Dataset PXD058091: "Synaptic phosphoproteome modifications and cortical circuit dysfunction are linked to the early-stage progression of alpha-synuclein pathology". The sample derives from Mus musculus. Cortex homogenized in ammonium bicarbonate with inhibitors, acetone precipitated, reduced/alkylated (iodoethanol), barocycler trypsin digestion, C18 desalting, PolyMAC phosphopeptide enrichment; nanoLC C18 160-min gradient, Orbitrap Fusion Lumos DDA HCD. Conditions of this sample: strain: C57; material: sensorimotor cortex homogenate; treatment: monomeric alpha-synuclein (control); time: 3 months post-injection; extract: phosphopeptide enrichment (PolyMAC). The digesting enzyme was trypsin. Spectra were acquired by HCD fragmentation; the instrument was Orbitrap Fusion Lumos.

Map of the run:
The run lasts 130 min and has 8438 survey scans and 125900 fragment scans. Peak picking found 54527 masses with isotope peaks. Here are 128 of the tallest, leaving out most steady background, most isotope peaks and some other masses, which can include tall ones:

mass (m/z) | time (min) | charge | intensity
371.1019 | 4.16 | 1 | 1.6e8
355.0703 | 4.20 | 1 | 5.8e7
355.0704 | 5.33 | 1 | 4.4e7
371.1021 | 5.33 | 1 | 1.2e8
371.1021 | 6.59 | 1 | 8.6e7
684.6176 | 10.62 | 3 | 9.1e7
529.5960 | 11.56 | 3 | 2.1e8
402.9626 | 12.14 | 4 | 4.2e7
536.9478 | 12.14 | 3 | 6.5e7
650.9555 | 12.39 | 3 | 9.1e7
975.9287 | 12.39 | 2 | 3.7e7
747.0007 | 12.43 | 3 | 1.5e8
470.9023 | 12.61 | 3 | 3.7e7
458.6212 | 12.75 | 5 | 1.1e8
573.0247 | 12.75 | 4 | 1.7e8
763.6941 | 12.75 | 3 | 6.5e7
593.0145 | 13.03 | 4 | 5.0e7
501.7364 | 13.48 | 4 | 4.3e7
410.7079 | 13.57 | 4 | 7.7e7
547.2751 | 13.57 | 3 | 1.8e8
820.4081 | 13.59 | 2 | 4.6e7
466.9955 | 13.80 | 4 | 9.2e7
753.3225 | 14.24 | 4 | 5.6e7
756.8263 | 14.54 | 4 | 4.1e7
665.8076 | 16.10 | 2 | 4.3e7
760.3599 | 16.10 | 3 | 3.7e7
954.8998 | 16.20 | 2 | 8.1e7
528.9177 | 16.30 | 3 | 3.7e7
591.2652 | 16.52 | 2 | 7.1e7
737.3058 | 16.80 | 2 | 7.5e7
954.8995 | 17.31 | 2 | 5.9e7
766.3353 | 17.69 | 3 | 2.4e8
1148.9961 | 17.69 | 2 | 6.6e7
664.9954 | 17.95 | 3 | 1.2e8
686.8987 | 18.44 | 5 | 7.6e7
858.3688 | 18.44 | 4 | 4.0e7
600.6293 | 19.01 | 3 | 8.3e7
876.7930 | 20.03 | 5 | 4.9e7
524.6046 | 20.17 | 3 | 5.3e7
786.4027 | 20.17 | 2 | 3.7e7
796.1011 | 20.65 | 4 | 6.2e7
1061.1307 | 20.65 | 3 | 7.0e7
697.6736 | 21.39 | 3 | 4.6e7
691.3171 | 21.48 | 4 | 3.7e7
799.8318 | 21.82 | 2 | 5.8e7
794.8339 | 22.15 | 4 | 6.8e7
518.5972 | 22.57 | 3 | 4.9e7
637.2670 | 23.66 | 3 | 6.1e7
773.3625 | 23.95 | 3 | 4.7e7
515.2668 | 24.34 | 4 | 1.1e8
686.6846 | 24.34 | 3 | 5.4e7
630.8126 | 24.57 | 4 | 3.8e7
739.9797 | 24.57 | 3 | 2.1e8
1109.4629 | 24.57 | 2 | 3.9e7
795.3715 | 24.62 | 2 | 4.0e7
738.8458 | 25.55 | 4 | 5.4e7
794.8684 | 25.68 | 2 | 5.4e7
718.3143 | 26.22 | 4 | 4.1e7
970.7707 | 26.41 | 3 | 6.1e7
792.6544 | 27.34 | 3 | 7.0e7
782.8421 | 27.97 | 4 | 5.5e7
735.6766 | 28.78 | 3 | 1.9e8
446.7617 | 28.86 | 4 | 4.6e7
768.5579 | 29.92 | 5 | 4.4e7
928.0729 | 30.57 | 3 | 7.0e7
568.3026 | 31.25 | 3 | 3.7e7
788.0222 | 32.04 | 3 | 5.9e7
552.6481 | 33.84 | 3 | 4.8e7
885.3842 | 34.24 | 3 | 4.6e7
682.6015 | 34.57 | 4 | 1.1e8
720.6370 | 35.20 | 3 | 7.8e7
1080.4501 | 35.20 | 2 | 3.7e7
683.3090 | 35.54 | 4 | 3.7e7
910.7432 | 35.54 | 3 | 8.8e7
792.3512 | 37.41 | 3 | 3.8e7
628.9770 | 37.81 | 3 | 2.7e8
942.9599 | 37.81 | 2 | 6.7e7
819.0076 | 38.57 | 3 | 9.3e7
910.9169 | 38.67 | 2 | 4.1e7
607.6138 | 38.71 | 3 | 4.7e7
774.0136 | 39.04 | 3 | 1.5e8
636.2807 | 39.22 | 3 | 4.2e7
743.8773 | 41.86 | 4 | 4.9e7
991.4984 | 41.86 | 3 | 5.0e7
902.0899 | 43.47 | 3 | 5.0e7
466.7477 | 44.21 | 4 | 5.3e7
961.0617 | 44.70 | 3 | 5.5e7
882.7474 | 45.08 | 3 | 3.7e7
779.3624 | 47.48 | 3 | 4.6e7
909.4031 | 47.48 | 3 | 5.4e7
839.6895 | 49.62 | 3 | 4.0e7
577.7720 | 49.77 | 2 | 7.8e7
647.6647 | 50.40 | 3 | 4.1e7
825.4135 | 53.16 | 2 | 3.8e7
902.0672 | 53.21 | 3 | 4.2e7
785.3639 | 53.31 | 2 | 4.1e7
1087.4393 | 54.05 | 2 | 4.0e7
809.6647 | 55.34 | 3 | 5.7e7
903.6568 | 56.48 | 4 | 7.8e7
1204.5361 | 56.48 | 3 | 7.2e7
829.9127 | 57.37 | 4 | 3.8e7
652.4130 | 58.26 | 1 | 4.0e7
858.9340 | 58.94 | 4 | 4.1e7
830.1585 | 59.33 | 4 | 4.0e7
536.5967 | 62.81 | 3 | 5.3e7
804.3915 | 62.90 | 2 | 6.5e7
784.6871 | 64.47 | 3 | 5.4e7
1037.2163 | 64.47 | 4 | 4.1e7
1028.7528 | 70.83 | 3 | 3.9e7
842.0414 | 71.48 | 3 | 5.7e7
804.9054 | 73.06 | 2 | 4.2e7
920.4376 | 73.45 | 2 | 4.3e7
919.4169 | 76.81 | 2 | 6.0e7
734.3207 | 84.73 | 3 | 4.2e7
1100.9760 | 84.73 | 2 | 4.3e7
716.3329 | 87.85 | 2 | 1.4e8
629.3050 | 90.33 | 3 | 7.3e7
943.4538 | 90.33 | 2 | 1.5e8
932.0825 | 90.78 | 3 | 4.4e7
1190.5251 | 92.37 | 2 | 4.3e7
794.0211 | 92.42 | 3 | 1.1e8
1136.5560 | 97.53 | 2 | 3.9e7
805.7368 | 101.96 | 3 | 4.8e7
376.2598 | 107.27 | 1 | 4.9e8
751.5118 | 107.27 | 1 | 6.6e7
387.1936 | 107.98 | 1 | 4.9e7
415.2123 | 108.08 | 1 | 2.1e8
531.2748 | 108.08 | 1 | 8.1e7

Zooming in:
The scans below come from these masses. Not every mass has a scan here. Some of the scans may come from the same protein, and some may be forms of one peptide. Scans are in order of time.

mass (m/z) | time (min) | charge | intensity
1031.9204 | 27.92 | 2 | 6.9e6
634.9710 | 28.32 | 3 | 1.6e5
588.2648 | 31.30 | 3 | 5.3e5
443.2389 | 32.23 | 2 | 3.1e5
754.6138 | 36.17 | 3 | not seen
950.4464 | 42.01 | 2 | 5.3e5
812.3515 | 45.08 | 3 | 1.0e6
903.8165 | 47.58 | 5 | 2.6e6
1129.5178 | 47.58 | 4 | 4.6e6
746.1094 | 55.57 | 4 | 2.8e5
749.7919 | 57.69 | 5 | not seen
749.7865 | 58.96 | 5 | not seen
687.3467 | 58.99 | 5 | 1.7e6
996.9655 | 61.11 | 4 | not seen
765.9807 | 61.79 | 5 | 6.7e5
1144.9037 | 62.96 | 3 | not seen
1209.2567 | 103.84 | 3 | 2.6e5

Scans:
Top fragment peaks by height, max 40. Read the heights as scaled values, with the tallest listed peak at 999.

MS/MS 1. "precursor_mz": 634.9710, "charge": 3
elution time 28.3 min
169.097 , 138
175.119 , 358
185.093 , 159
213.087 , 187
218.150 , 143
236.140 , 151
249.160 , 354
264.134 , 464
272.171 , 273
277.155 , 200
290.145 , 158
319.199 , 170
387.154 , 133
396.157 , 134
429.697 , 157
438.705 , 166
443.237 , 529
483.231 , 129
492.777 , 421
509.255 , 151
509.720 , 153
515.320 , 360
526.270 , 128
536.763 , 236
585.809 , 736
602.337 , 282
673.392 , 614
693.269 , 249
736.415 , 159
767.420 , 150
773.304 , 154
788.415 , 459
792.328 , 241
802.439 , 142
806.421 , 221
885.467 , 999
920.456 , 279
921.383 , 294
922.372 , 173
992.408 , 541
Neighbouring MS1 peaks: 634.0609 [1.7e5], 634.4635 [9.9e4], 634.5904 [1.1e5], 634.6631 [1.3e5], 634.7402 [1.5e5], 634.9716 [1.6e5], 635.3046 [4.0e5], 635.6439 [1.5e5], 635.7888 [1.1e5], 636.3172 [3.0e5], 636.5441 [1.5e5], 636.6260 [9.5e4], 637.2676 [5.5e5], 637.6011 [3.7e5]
Top candidate: KSHSS(ph)PSLNPDASPVTAK
Posterior probability: 55%
Alternative assignments: KS(ph)HSSPSLNPDASPVTAK (20%); KSHS(ph)SPSLNPDASPVTAK (15%); KSHSSPS(ph)LNPDASPVTAK (5%)
The doubt is over which residue is modified.
Protein: PH and SEC7 domain-containing protein 3 (Psd3, Q2PFD7)
Fragment ions, taking the likeliest candidate:
| m/z | ion |
|---|---|
| 885.467 | y9 |
| 673.392 | y7 |
| 443.237 | y9++ |
| 788.415 | y8 |
| 515.320 | y5 |
| 249.160 | y5-H2O++ |
| 920.456 | b9-H3PO4 |
| 806.421 | b8-H3PO4 |
| 213.087 | internal PD |
| 319.199 | y3 |
| 185.093 | internal PS |
| 773.304 | b7-H2O |
| 509.720 | b9++ |
| 218.150 | y2 |
| 396.157 | b7++ |
| 387.154 | b7-H2O++ |

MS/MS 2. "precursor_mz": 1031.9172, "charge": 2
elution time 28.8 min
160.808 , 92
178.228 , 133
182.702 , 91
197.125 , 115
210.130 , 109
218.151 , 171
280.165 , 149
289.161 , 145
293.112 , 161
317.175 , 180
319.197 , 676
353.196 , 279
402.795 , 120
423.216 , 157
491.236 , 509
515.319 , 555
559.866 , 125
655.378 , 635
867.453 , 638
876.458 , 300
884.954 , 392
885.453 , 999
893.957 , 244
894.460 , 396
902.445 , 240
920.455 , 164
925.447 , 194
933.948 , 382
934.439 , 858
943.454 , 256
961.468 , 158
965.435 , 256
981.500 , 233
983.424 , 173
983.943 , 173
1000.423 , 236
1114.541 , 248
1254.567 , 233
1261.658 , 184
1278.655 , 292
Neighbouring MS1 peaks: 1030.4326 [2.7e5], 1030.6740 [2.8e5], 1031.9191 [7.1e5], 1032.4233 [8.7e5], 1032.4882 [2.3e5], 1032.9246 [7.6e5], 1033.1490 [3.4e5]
Top candidate: KSHS(ph)S(ph)PSLNPDAS(ph)PVTAK
Posterior probability: 55%
Alternative assignments: KSHSS(ph)PS(ph)LNPDAS(ph)PVTAK (10%); KS(ph)HSS(ph)PSLNPDAS(ph)PVTAK (10%); KSHS(ph)SPS(ph)LNPDAS(ph)PVTAK (10%)
The doubt is over which residue is modified.
Protein: PH and SEC7 domain-containing protein 3 (Psd3, Q2PFD7)
Fragment ions, taking the likeliest candidate:
| m/z | ion |
|---|---|
| 319.197 | y3 |
| 867.453 | y9-H3PO4 |
| 655.378 | y7-H3PO4 |
| 515.319 | y5 |
| 1278.655 | y13-H3PO4 |
| 353.196 | b3 |
| 965.435 | y9 |
| 1000.423 | b9-H3PO4 |
| 981.500 | y10-H3PO4 |
| 218.151 | y2 |

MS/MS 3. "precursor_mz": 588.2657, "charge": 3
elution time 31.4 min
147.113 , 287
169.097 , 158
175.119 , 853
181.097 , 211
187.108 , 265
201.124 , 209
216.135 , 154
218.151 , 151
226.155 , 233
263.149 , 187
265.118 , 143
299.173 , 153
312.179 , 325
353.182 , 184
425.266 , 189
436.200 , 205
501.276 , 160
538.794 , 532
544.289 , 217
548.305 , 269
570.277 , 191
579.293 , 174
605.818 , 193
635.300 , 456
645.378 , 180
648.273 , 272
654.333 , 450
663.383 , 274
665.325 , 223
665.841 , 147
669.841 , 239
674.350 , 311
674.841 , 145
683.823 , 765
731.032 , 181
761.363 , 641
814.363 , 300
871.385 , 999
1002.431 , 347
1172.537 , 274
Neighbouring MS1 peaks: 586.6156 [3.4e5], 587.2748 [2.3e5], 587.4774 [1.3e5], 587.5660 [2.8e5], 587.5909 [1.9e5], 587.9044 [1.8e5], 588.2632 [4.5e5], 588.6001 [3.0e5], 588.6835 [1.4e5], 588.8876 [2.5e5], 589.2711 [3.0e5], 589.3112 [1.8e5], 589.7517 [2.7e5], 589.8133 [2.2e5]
Top candidate: KST(ph)PPGLMGC(cam)DNIHR
Posterior probability: 80%
Alternative assignments: KS(ph)TPPGLMGC(cam)DNIHR (15%)
The doubt is over which residue is modified.
Protein: Rho GTPase activating protein 32 (Arhgap32, S4R2G6)
Fragment ions, taking the likeliest candidate:
| m/z | ion |
|---|---|
| 871.385 | y7 |
| 175.119 | y1 |
| 683.823 | y12++ |
| 761.363 | b7 |
| 635.300 | y11++ |
| 654.333 | y5 |
| 1002.431 | y8 |
| 312.179 | y2 |
| 814.363 | y6 |
| 1172.537 | y10 |
| 663.383 | b7-H3PO4 |
| 648.273 | b6 |
| 436.200 | y7++ |
| 425.266 | y3 |
| 216.135 | b2 |
| 299.173 | b3-H3PO4 |

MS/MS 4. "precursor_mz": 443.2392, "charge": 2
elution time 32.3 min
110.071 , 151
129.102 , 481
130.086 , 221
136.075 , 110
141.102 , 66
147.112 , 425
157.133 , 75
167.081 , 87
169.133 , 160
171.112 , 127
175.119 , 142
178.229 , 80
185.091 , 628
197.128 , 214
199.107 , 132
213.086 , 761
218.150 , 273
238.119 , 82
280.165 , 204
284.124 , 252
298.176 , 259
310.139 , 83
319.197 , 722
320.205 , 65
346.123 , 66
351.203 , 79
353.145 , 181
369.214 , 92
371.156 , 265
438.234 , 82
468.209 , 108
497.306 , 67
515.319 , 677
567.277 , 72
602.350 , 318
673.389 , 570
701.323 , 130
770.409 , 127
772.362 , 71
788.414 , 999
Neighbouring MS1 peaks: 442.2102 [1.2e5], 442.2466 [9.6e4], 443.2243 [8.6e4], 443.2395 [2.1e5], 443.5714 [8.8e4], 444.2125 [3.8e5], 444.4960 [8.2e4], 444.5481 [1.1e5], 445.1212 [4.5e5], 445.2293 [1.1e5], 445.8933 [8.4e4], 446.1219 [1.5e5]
Top candidate: PDASPVTAK
Posterior probability: 99%
Alternative assignments: none close
Protein: PH and SEC7 domain-containing protein 3 (Psd3, Q2PFD7)
Fragment ions:
| m/z | ion |
|---|---|
| 788.414 | y8 |
| 213.086 | b2 |
| 319.197 | y3 |
| 515.319 | y5 |
| 185.091 | a2 |
| 673.389 | y7 |
| 129.102 | y1-H2O |
| 147.112 | y1 |
| 602.350 | y6 |
| 218.150 | y2 |
| 371.156 | b4 |
| 298.176 | internal PVT |
| 284.124 | b3 |
| 130.086 | y1-NH3 |
| 197.128 | internal PV |
| 280.165 | internal PVT-H2O |
| 353.145 | b4-H2O |
| 169.133 | internal PV-CO |
| 770.409 | y8-H2O |
| 468.209 | b5 |
| 369.214 | internal PVTA |
| 567.277 | b6 |
| 497.306 | y5-H2O |

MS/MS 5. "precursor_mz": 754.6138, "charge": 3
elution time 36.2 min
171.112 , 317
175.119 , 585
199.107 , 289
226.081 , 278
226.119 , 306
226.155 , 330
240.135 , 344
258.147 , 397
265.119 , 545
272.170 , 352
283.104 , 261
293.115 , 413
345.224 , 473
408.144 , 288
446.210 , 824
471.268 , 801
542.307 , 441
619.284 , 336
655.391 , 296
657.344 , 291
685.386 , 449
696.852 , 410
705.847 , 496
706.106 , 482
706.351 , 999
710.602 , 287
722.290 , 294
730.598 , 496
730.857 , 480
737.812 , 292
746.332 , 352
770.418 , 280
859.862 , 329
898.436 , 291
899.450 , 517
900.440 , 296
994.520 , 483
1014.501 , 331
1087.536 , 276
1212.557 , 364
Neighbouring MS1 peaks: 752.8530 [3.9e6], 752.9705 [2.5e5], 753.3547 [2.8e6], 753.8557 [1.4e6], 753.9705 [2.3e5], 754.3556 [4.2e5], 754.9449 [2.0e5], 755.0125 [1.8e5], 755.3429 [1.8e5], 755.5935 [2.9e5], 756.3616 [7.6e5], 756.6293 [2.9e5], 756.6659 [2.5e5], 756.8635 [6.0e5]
Top candidate: (ac)-S(ph)NGYEDHMAEDC(cam)RDDIGR
Posterior probability: 85%
Alternative assignments: (ac)-SNGY(ph)EDHMAEDC(cam)RDDIGR (5%)
The doubt is over which residue is modified.
Protein: ELAV-like protein 1 (Elavl1, P70372)
Fragment ions, taking the likeliest candidate:
| m/z | ion |
|---|---|
| 446.210 | y7++ |
| 175.119 | y1 |
| 345.224 | y3 |
| 737.812 | y12++ |
| 226.081 | b2-H3PO4 |
| 283.104 | b3-H3PO4 |

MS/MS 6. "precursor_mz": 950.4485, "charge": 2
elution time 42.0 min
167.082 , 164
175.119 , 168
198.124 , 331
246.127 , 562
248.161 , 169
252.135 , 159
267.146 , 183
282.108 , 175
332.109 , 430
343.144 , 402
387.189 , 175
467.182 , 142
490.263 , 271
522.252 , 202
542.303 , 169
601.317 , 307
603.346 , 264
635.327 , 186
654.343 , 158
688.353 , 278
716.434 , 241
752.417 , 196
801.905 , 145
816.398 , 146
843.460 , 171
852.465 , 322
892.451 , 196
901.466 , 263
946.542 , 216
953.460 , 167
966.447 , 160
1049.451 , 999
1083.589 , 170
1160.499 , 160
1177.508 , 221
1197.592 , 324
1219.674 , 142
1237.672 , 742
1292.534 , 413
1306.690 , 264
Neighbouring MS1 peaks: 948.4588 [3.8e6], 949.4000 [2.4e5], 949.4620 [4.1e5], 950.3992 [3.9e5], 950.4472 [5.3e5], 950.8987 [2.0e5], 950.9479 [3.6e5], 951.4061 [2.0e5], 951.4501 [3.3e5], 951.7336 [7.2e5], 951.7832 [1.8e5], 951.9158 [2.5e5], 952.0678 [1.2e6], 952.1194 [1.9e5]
Top candidate: IS(ph)SKS(ph)PGHMVILNQTK
Posterior probability: 60%
Alternative assignments: ISS(ph)KS(ph)PGHMVILNQTK (35%)
The doubt is over which residue is modified.
Protein: SAFB-like transcription modulator (Sltm, Q8CH25)
Fragment ions, taking the likeliest candidate:
| m/z | ion |
|---|---|
| 1237.672 | y11 |
| 490.263 | y4 |
| 603.346 | y5 |
| 1306.690 | y12-H3PO4 |
| 716.434 | y6 |
| 946.542 | y8 |
| 522.252 | internal PGHMV |
| 1083.589 | y9 |
| 542.303 | y9++ |
| 248.161 | y2 |
| 1219.674 | y11-H2O |

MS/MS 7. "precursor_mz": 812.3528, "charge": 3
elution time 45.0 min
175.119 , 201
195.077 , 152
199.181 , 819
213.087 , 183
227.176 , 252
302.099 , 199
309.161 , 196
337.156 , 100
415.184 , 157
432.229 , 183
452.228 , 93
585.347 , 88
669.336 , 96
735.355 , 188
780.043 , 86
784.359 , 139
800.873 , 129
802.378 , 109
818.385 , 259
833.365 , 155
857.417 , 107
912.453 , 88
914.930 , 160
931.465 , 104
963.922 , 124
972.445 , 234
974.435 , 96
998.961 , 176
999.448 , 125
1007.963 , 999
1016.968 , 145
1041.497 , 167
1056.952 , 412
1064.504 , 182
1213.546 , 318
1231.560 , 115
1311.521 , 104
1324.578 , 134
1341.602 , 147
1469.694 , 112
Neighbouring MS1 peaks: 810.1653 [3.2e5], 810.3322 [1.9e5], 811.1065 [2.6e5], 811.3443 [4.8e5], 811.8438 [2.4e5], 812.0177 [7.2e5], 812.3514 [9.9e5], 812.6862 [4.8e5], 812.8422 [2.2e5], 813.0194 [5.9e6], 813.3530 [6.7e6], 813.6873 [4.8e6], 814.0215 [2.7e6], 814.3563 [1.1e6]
Top candidate: DGVHFLPHASSSAQS(ph)PC(cam)GSPGMK isolated at M+1
Posterior probability: 50%
Alternative assignments: none close
Protein: Girdin (Ccdc88a, Q5SNZ0), if the peptide is right
Fragment ions:
| m/z | ion |
|---|---|
| 432.229 | y4 |
| 833.365 | y8 |
| 800.873 | b16-H3PO4++ |
| 669.336 | b6 |
| 452.228 | b8++ |

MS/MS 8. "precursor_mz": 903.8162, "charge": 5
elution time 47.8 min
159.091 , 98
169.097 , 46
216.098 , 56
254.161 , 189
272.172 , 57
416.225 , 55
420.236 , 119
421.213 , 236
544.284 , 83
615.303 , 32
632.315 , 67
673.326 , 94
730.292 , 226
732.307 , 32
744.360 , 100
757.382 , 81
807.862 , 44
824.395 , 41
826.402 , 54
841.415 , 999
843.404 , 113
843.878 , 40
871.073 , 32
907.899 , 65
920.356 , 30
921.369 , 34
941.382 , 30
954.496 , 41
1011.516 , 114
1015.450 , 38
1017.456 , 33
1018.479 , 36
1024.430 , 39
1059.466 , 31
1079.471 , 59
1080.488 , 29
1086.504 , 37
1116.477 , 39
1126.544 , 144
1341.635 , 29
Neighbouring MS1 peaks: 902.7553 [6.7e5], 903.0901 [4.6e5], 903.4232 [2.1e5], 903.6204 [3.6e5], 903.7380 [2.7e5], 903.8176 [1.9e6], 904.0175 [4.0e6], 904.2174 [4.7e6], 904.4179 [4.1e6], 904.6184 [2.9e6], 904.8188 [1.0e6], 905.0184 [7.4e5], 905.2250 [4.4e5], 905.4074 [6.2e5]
Top candidate: RPPS(ph)PDPNTKVSEEAESQQWDTSKGDQVSQNGLPAEQGSPR isolated at M+1
Posterior probability: 90%
Alternative assignments: none close
Fragment ions:
| m/z | ion |
|---|---|
| 841.415 | y8 |
| 421.213 | y8++ |
| 730.292 | b6 |
| 254.161 | b2 |
| 420.236 | b4-H3PO4 |
| 1011.516 | y10 |
| 843.404 | b8-H3PO4 |
| 744.360 | y7 |
| 159.091 | imm W |
| 673.326 | y6 |
| 544.284 | y5 |
| 632.315 | b6-H3PO4 |
| 907.899 | b16++ |
| 1079.471 | b19++ |
| 272.172 | y2 |
| 216.098 | internal NT |
| 416.225 | y4 |
| 169.097 | internal PA |
| 807.862 | b14++ |
| 954.496 | y9 |
| 824.395 | y8-NH3 |
| 1024.430 | b9-H2O |
| 1015.450 | b18++ |
| 941.382 | b8 |
| 1341.635 | y25-H2O++ |

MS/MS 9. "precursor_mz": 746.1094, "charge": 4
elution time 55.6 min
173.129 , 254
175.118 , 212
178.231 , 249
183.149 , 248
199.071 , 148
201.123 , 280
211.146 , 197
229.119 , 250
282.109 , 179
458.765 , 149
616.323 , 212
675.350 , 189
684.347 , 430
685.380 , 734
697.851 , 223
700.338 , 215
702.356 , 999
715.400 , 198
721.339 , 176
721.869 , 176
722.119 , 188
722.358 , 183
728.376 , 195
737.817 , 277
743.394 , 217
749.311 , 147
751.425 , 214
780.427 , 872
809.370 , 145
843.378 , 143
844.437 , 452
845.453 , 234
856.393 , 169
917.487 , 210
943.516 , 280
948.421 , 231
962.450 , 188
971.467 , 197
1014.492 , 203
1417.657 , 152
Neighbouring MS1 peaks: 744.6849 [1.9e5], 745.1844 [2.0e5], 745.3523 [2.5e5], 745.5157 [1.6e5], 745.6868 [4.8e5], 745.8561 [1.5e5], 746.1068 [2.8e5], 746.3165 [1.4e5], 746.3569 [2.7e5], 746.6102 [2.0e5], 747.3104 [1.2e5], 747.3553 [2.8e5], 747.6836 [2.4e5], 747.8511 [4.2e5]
Top candidate: KKTEEVEVES(ph)EEDPILEHPPENPVK
Posterior probability: 90%
Alternative assignments: none close
Protein: Protein IMPACT (Impact, O55091)
Fragment ions:
| m/z | ion |
|---|---|
| 780.427 | y7 |
| 685.380 | y12++ |
| 844.437 | b7 |
| 943.516 | b8 |
| 700.338 | b12-H3PO4++ |
| 616.323 | b5 |
| 917.487 | y8 |
| 715.400 | b6 |
| 749.311 | b12++ |

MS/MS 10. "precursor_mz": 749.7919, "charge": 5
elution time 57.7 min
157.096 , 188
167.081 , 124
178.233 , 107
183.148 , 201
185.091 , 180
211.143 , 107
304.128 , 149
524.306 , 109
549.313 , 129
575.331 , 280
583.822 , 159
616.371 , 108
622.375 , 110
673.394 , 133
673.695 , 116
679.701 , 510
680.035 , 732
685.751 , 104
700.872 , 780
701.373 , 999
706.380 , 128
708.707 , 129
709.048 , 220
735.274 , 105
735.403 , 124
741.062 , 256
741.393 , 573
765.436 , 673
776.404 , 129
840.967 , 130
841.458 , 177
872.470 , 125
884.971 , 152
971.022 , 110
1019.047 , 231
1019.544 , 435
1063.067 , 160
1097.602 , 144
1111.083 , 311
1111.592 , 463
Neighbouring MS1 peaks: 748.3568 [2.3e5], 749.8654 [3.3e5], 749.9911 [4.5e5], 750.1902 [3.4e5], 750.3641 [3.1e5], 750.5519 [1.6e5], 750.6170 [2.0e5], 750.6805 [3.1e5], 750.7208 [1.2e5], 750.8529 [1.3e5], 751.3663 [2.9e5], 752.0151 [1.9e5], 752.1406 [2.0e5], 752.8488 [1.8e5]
Top candidate: IAKTPS(ph)PPEEPSPLPSPTASPNHTLAPASPAPVRPR
Posterior probability: 35%
Alternative assignments: IAKT(ph)PSPPEEPSPLPSPTASPNHTLAPASPAPVRPR (20%); IAKTPSPPEEPS(ph)PLPSPTASPNHTLAPASPAPVRPR (5%)
The doubt is over which residue is modified.
Protein: Amphiphysin (Amph, Q7TQF7), if the peptide is right
Fragment ions, taking the likeliest candidate:
| m/z | ion |
|---|---|
| 680.035 | y20+++ isotope |
| 741.393 | y22+++ isotope |
| 679.701 | y20+++ |
| 1111.592 | y22++ isotope |
| 1019.544 | y20++ isotope |
| 1111.083 | y22++ |
| 741.062 | y22+++ |
| 1019.047 | y20++ |
| 840.967 | y16++ |
| 708.707 | y21+++ |
| 872.470 | y26+++ |
| 735.403 | y14++ |
| 524.306 | y10++ |
| 616.371 | y12++ |

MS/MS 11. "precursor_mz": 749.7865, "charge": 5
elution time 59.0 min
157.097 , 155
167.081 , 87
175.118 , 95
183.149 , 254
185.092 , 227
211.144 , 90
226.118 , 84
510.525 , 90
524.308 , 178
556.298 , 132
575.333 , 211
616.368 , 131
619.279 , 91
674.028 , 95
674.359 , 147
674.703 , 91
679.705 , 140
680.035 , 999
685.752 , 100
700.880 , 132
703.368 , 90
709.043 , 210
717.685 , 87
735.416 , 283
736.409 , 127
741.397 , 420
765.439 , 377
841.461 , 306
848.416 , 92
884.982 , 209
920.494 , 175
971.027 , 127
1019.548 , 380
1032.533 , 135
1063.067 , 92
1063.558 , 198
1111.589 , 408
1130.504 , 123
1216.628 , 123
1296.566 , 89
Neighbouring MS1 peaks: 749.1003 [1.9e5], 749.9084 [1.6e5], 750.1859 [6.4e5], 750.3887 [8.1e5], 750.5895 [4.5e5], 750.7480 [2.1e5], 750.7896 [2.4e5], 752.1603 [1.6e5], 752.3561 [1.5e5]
Top candidate: IAKTPS(ph)PPEEPSPLPSPTASPNHTLAPASPAPVRPR
Posterior probability: 35%
Alternative assignments: IAKT(ph)PSPPEEPSPLPSPTASPNHTLAPASPAPVRPR (25%)
The doubt is over which residue is modified.
Protein: Amphiphysin (Amph, Q7TQF7), if the peptide is right
Fragment ions, taking the likeliest candidate:
| m/z | ion |
|---|---|
| 735.416 | y14++ |
| 524.308 | y10++ |
| 679.705 | y20+++ |
| 1032.533 | b10-H3PO4 |
| 616.368 | y12++ |
| 1216.628 | b12-H3PO4 |
| 1130.504 | b10 |
| 175.118 | y1 |
| 1296.566 | b12-H2O |

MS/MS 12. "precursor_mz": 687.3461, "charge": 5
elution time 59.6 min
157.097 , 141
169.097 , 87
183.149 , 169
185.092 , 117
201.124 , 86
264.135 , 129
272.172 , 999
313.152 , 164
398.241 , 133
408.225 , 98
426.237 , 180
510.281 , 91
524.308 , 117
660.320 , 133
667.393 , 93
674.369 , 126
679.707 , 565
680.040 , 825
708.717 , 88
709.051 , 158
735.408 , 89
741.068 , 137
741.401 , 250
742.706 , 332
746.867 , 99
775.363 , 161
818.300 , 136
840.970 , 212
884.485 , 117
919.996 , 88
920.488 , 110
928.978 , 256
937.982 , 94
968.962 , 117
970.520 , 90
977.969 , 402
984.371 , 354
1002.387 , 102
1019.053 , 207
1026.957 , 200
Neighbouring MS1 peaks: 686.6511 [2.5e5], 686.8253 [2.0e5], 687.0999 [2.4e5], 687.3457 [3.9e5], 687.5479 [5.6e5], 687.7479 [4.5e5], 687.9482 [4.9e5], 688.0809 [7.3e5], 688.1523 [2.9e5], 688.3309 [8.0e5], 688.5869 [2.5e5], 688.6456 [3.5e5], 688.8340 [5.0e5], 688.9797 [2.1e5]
Top candidate: TPS(ph)PPEEPSPLPSPTASPNHTLAPASPAPVRPR
Posterior probability: 50%
Alternative assignments: T(ph)PSPPEEPSPLPSPTASPNHTLAPASPAPVRPR (35%)
The doubt is over which residue is modified.
Protein: Amphiphysin (Amph, Q7TQF7)
Fragment ions, taking the likeliest candidate:
| m/z | ion |
|---|---|
| 272.172 | y2 |
| 680.040 | y20+++ isotope |
| 679.707 | y20+++ |
| 984.371 | b9-H2O |
| 741.401 | y22+++ isotope |
| 840.970 | y16++ |
| 1019.053 | y20++ |
| 709.051 | y21+++ isotope |
| 157.097 | internal PS-CO |
| 741.068 | y22+++ |
| 818.300 | b7 |
| 524.308 | y10++ |
| 884.485 | y17++ |
| 185.092 | internal PS |
| 1002.387 | b9 |
| 970.520 | y19++ |
| 919.996 | y18++ |
| 708.717 | y21+++ |
| 169.097 | internal AP |

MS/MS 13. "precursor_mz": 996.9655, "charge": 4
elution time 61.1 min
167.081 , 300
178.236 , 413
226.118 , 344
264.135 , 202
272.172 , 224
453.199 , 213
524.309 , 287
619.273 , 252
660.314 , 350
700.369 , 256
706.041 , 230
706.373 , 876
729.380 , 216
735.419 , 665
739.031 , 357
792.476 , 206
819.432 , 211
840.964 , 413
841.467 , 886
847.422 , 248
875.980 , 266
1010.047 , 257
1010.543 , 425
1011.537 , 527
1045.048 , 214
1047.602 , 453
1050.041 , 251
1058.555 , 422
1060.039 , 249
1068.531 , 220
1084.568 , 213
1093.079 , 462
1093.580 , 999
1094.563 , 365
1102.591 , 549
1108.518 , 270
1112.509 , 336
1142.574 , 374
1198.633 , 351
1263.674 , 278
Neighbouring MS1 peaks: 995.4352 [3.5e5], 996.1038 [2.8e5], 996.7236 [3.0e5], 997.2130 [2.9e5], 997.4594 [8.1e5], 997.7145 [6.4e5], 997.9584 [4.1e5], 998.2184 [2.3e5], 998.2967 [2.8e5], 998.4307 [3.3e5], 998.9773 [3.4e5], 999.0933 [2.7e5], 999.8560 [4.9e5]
Top candidate: IAKT(ph)PS(ph)PPEEPSPLPS(ph)PTAS(ph)PNHTLAPASPAPVRPR
Posterior probability: 40%
Alternative assignments: IAKT(ph)PS(ph)PPEEPS(ph)PLPSPTAS(ph)PNHTLAPASPAPVRPR (30%); IAKT(ph)PS(ph)PPEEPSPLPS(ph)PT(ph)ASPNHTLAPASPAPVRPR (5%)
The doubt is over which residue is modified.
Protein: Amphiphysin (Amph, Q7TQF7), if the peptide is right
Fragment ions, taking the likeliest candidate:
| m/z | ion |
|---|---|
| 706.373 | y20+++ |
| 735.419 | y14++ |
| 1047.602 | y10 |
| 1010.543 | y20-H3PO4++ isotope |
| 840.964 | y16++ |
| 1198.633 | y23-H3PO4++ |
| 660.314 | b6-H3PO4 |
| 1112.509 | b10-H3PO4 |
| 524.309 | y10++ |
| 1010.047 | y20-H3PO4++ |
| 1050.041 | y20-H2O++ |
| 272.172 | y2 |
| 453.199 | internal PPEE |
| 792.476 | y7 |

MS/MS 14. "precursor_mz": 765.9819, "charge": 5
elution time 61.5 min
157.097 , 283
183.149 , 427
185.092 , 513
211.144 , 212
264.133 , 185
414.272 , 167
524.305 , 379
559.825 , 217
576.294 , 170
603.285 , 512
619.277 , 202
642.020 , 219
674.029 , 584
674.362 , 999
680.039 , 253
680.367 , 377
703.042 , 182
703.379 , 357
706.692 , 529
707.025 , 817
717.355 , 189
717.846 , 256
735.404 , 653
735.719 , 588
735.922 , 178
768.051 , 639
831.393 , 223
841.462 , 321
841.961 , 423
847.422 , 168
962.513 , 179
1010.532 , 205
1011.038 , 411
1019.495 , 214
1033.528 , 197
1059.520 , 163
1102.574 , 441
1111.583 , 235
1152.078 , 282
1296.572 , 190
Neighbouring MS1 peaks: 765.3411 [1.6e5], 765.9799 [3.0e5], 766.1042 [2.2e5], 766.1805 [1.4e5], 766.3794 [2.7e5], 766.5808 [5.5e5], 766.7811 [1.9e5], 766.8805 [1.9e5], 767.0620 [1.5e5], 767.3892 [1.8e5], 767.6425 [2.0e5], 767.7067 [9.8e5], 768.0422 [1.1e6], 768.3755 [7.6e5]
Top candidate: IAKTPSPPEEPS(ph)PLPS(ph)PTASPN(deam)HTLAPASPAPVRPR
Posterior probability: 35%
Alternative assignments: IAKTPS(ph)PPEEPSPLPSPTAS(ph)PNHTLAPASPAPVRPR isolated at M+1 (5%)
Protein: Amphiphysin (Amph, Q7TQF7), if the peptide is right
Fragment ions, taking the likeliest candidate:
| m/z | ion |
|---|---|
| 768.051 | y22+++ |
| 1102.574 | y22-H3PO4++ |
| 841.961 | y16++ isotope |
| 1011.038 | y20-NH3++ |
| 524.305 | y10++ |
| 680.367 | y20+++ isotope |
| 841.462 | y16++ |
| 680.039 | y20+++ |
| 559.825 | y11++ |
| 1010.532 | y20-H2O++ |
| 1033.528 | b10-NH3 |
| 962.513 | y19-NH3++ |
| 414.272 | b4 |

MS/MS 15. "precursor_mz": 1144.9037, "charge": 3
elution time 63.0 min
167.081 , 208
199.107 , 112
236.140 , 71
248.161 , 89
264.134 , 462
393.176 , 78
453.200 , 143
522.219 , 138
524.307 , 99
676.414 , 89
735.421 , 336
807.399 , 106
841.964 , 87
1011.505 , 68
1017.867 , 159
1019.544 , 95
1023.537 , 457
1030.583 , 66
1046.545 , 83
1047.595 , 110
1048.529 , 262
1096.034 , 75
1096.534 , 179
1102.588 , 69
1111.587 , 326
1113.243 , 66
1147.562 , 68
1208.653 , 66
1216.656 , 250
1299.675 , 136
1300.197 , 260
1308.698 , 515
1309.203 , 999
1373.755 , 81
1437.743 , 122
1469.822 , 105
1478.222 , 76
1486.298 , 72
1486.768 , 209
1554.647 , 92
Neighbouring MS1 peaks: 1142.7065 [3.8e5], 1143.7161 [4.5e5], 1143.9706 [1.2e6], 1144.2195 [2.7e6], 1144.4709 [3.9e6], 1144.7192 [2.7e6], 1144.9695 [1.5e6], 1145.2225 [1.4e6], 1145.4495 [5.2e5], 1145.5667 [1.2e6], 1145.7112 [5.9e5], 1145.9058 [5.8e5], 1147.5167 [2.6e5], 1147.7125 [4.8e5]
Top candidate: TPSPPEEPSPLPSPTAS(ph)PNHTLAPASPAPVRPR
Posterior probability: 15%
Alternative assignments: TPSPPEEPS(ph)PLPSPTASPNHTLAPASPAPVRPR (15%); TPSPPEEPSPLPS(ph)PTASPNHTLAPASPAPVRPR (15%); TPS(ph)PPEEPSPLPSPTASPNHTLAPASPAPVRPR (10%)
The doubt is over which residue is modified.
Protein: Amphiphysin (Amph, Q7TQF7), if the peptide is right
Fragment ions, taking the likeliest candidate:
| m/z | ion |
|---|---|
| 735.421 | y14++ |
| 1299.675 | y25++ |
| 199.107 | b2 |
| 1047.595 | y10 |
| 1469.822 | y14 |
| 524.307 | y10++ |
| 1030.583 | y10-NH3 |

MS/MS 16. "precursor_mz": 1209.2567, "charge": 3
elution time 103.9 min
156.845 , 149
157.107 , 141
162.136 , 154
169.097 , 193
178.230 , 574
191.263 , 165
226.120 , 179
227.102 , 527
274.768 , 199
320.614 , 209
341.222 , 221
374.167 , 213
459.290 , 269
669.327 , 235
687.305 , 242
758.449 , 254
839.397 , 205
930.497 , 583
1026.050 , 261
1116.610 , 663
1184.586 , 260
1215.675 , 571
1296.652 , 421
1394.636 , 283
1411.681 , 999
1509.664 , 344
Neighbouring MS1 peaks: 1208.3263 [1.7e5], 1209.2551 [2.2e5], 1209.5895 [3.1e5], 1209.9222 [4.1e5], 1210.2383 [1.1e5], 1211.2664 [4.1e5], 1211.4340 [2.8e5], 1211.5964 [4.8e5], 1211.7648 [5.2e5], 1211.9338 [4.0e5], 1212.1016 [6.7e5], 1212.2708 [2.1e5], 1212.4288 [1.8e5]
Top candidate: TGSES(ph)SRPNTALLDPSSPEFSAVVSVGDWLQAIK
Posterior probability: 15%
Alternative assignments: TGS(ph)ESSRPNTALLDPSSPEFSAVVSVGDWLQAIK (15%); T(ph)GSESSRPNTALLDPSSPEFSAVVSVGDWLQAIK (10%); TGSESS(ph)RPNTALLDPSSPEFSAVVSVGDWLQAIK (10%)
The doubt is over which residue is modified.
Protein: Ephrin type-A receptor 4 (Epha4, Q03137), if the peptide is right
Fragment ions, taking the likeliest candidate:
| m/z | ion |
|---|---|
| 1411.681 | b14-H3PO4 |
| 1116.610 | y10 |
| 930.497 | y8 |
| 1215.675 | y11 |
| 227.102 | internal PE |
| 1296.652 | b13-H3PO4 |
| 1509.664 | b14 |
| 1394.636 | b13 |
| 459.290 | y4 |
| 758.449 | y6 |
| 687.305 | b7-H3PO4 |

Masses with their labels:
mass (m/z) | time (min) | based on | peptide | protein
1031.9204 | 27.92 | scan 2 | KSHS(ph)S(ph)PSLNPDAS(ph)PVTAK (site uncertain) | Psd3
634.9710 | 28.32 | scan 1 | KSHSS(ph)PSLNPDASPVTAK (site uncertain) | Psd3
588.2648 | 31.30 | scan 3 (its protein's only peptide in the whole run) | KST(ph)PPGLMGC(cam)DNIHR (site uncertain) | Arhgap32 (rests on one peptide)
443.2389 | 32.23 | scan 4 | PDASPVTAK | Psd3
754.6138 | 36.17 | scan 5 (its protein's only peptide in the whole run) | (ac)-S(ph)NGYEDHMAEDC(cam)RDDIGR (site uncertain) | Elavl1 (rests on one peptide)
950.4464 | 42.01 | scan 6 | IS(ph)SKS(ph)PGHMVILNQTK (site uncertain) | Sltm
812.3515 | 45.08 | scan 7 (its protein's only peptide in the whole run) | DGVHFLPHASSSAQS(ph)PC(cam)GSPGMK isolated at M+1 (uncertain) | Ccdc88a, if the peptide is right (rests on one peptide)
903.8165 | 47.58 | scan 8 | RPPS(ph)PDPNTKVSEEAESQQWDTSKGDQVSQNGLPAEQGSPR isolated at M+1 | -
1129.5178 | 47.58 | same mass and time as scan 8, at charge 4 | RPPS(ph)PDPNTKVSEEAESQQWDTSKGDQVSQNGLPAEQGSPR isolated at M+1 | -
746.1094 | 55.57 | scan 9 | KKTEEVEVES(ph)EEDPILEHPPENPVK | Impact
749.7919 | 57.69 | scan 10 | IAKTPS(ph)PPEEPSPLPSPTASPNHTLAPASPAPVRPR (only a guess) | Amph, if the peptide is right
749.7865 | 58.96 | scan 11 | IAKTPS(ph)PPEEPSPLPSPTASPNHTLAPASPAPVRPR (only a guess) | Amph, if the peptide is right
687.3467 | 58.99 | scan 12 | TPS(ph)PPEEPSPLPSPTASPNHTLAPASPAPVRPR (site uncertain) | Amph
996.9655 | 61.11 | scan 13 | IAKT(ph)PS(ph)PPEEPSPLPS(ph)PTAS(ph)PNHTLAPASPAPVRPR (only a guess) | Amph, if the peptide is right
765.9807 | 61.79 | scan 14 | IAKTPSPPEEPS(ph)PLPS(ph)PTASPN(deam)HTLAPASPAPVRPR (only a guess) | Amph, if the peptide is right
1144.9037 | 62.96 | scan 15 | TPSPPEEPSPLPSPTAS(ph)PNHTLAPASPAPVRPR (only a guess) | Amph, if the peptide is right
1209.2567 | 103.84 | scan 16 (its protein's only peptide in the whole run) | TGSES(ph)SRPNTALLDPSSPEFSAVVSVGDWLQAIK (only a guess) | Epha4, if the peptide is right (rests on one peptide)

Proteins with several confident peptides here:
- Scans 1, 2 and 4: 2 peptides of PH and SEC7 domain-containing protein 3 (Psd3, Q2PFD7). These scans cover residues 997-1014 of its 1037 residues.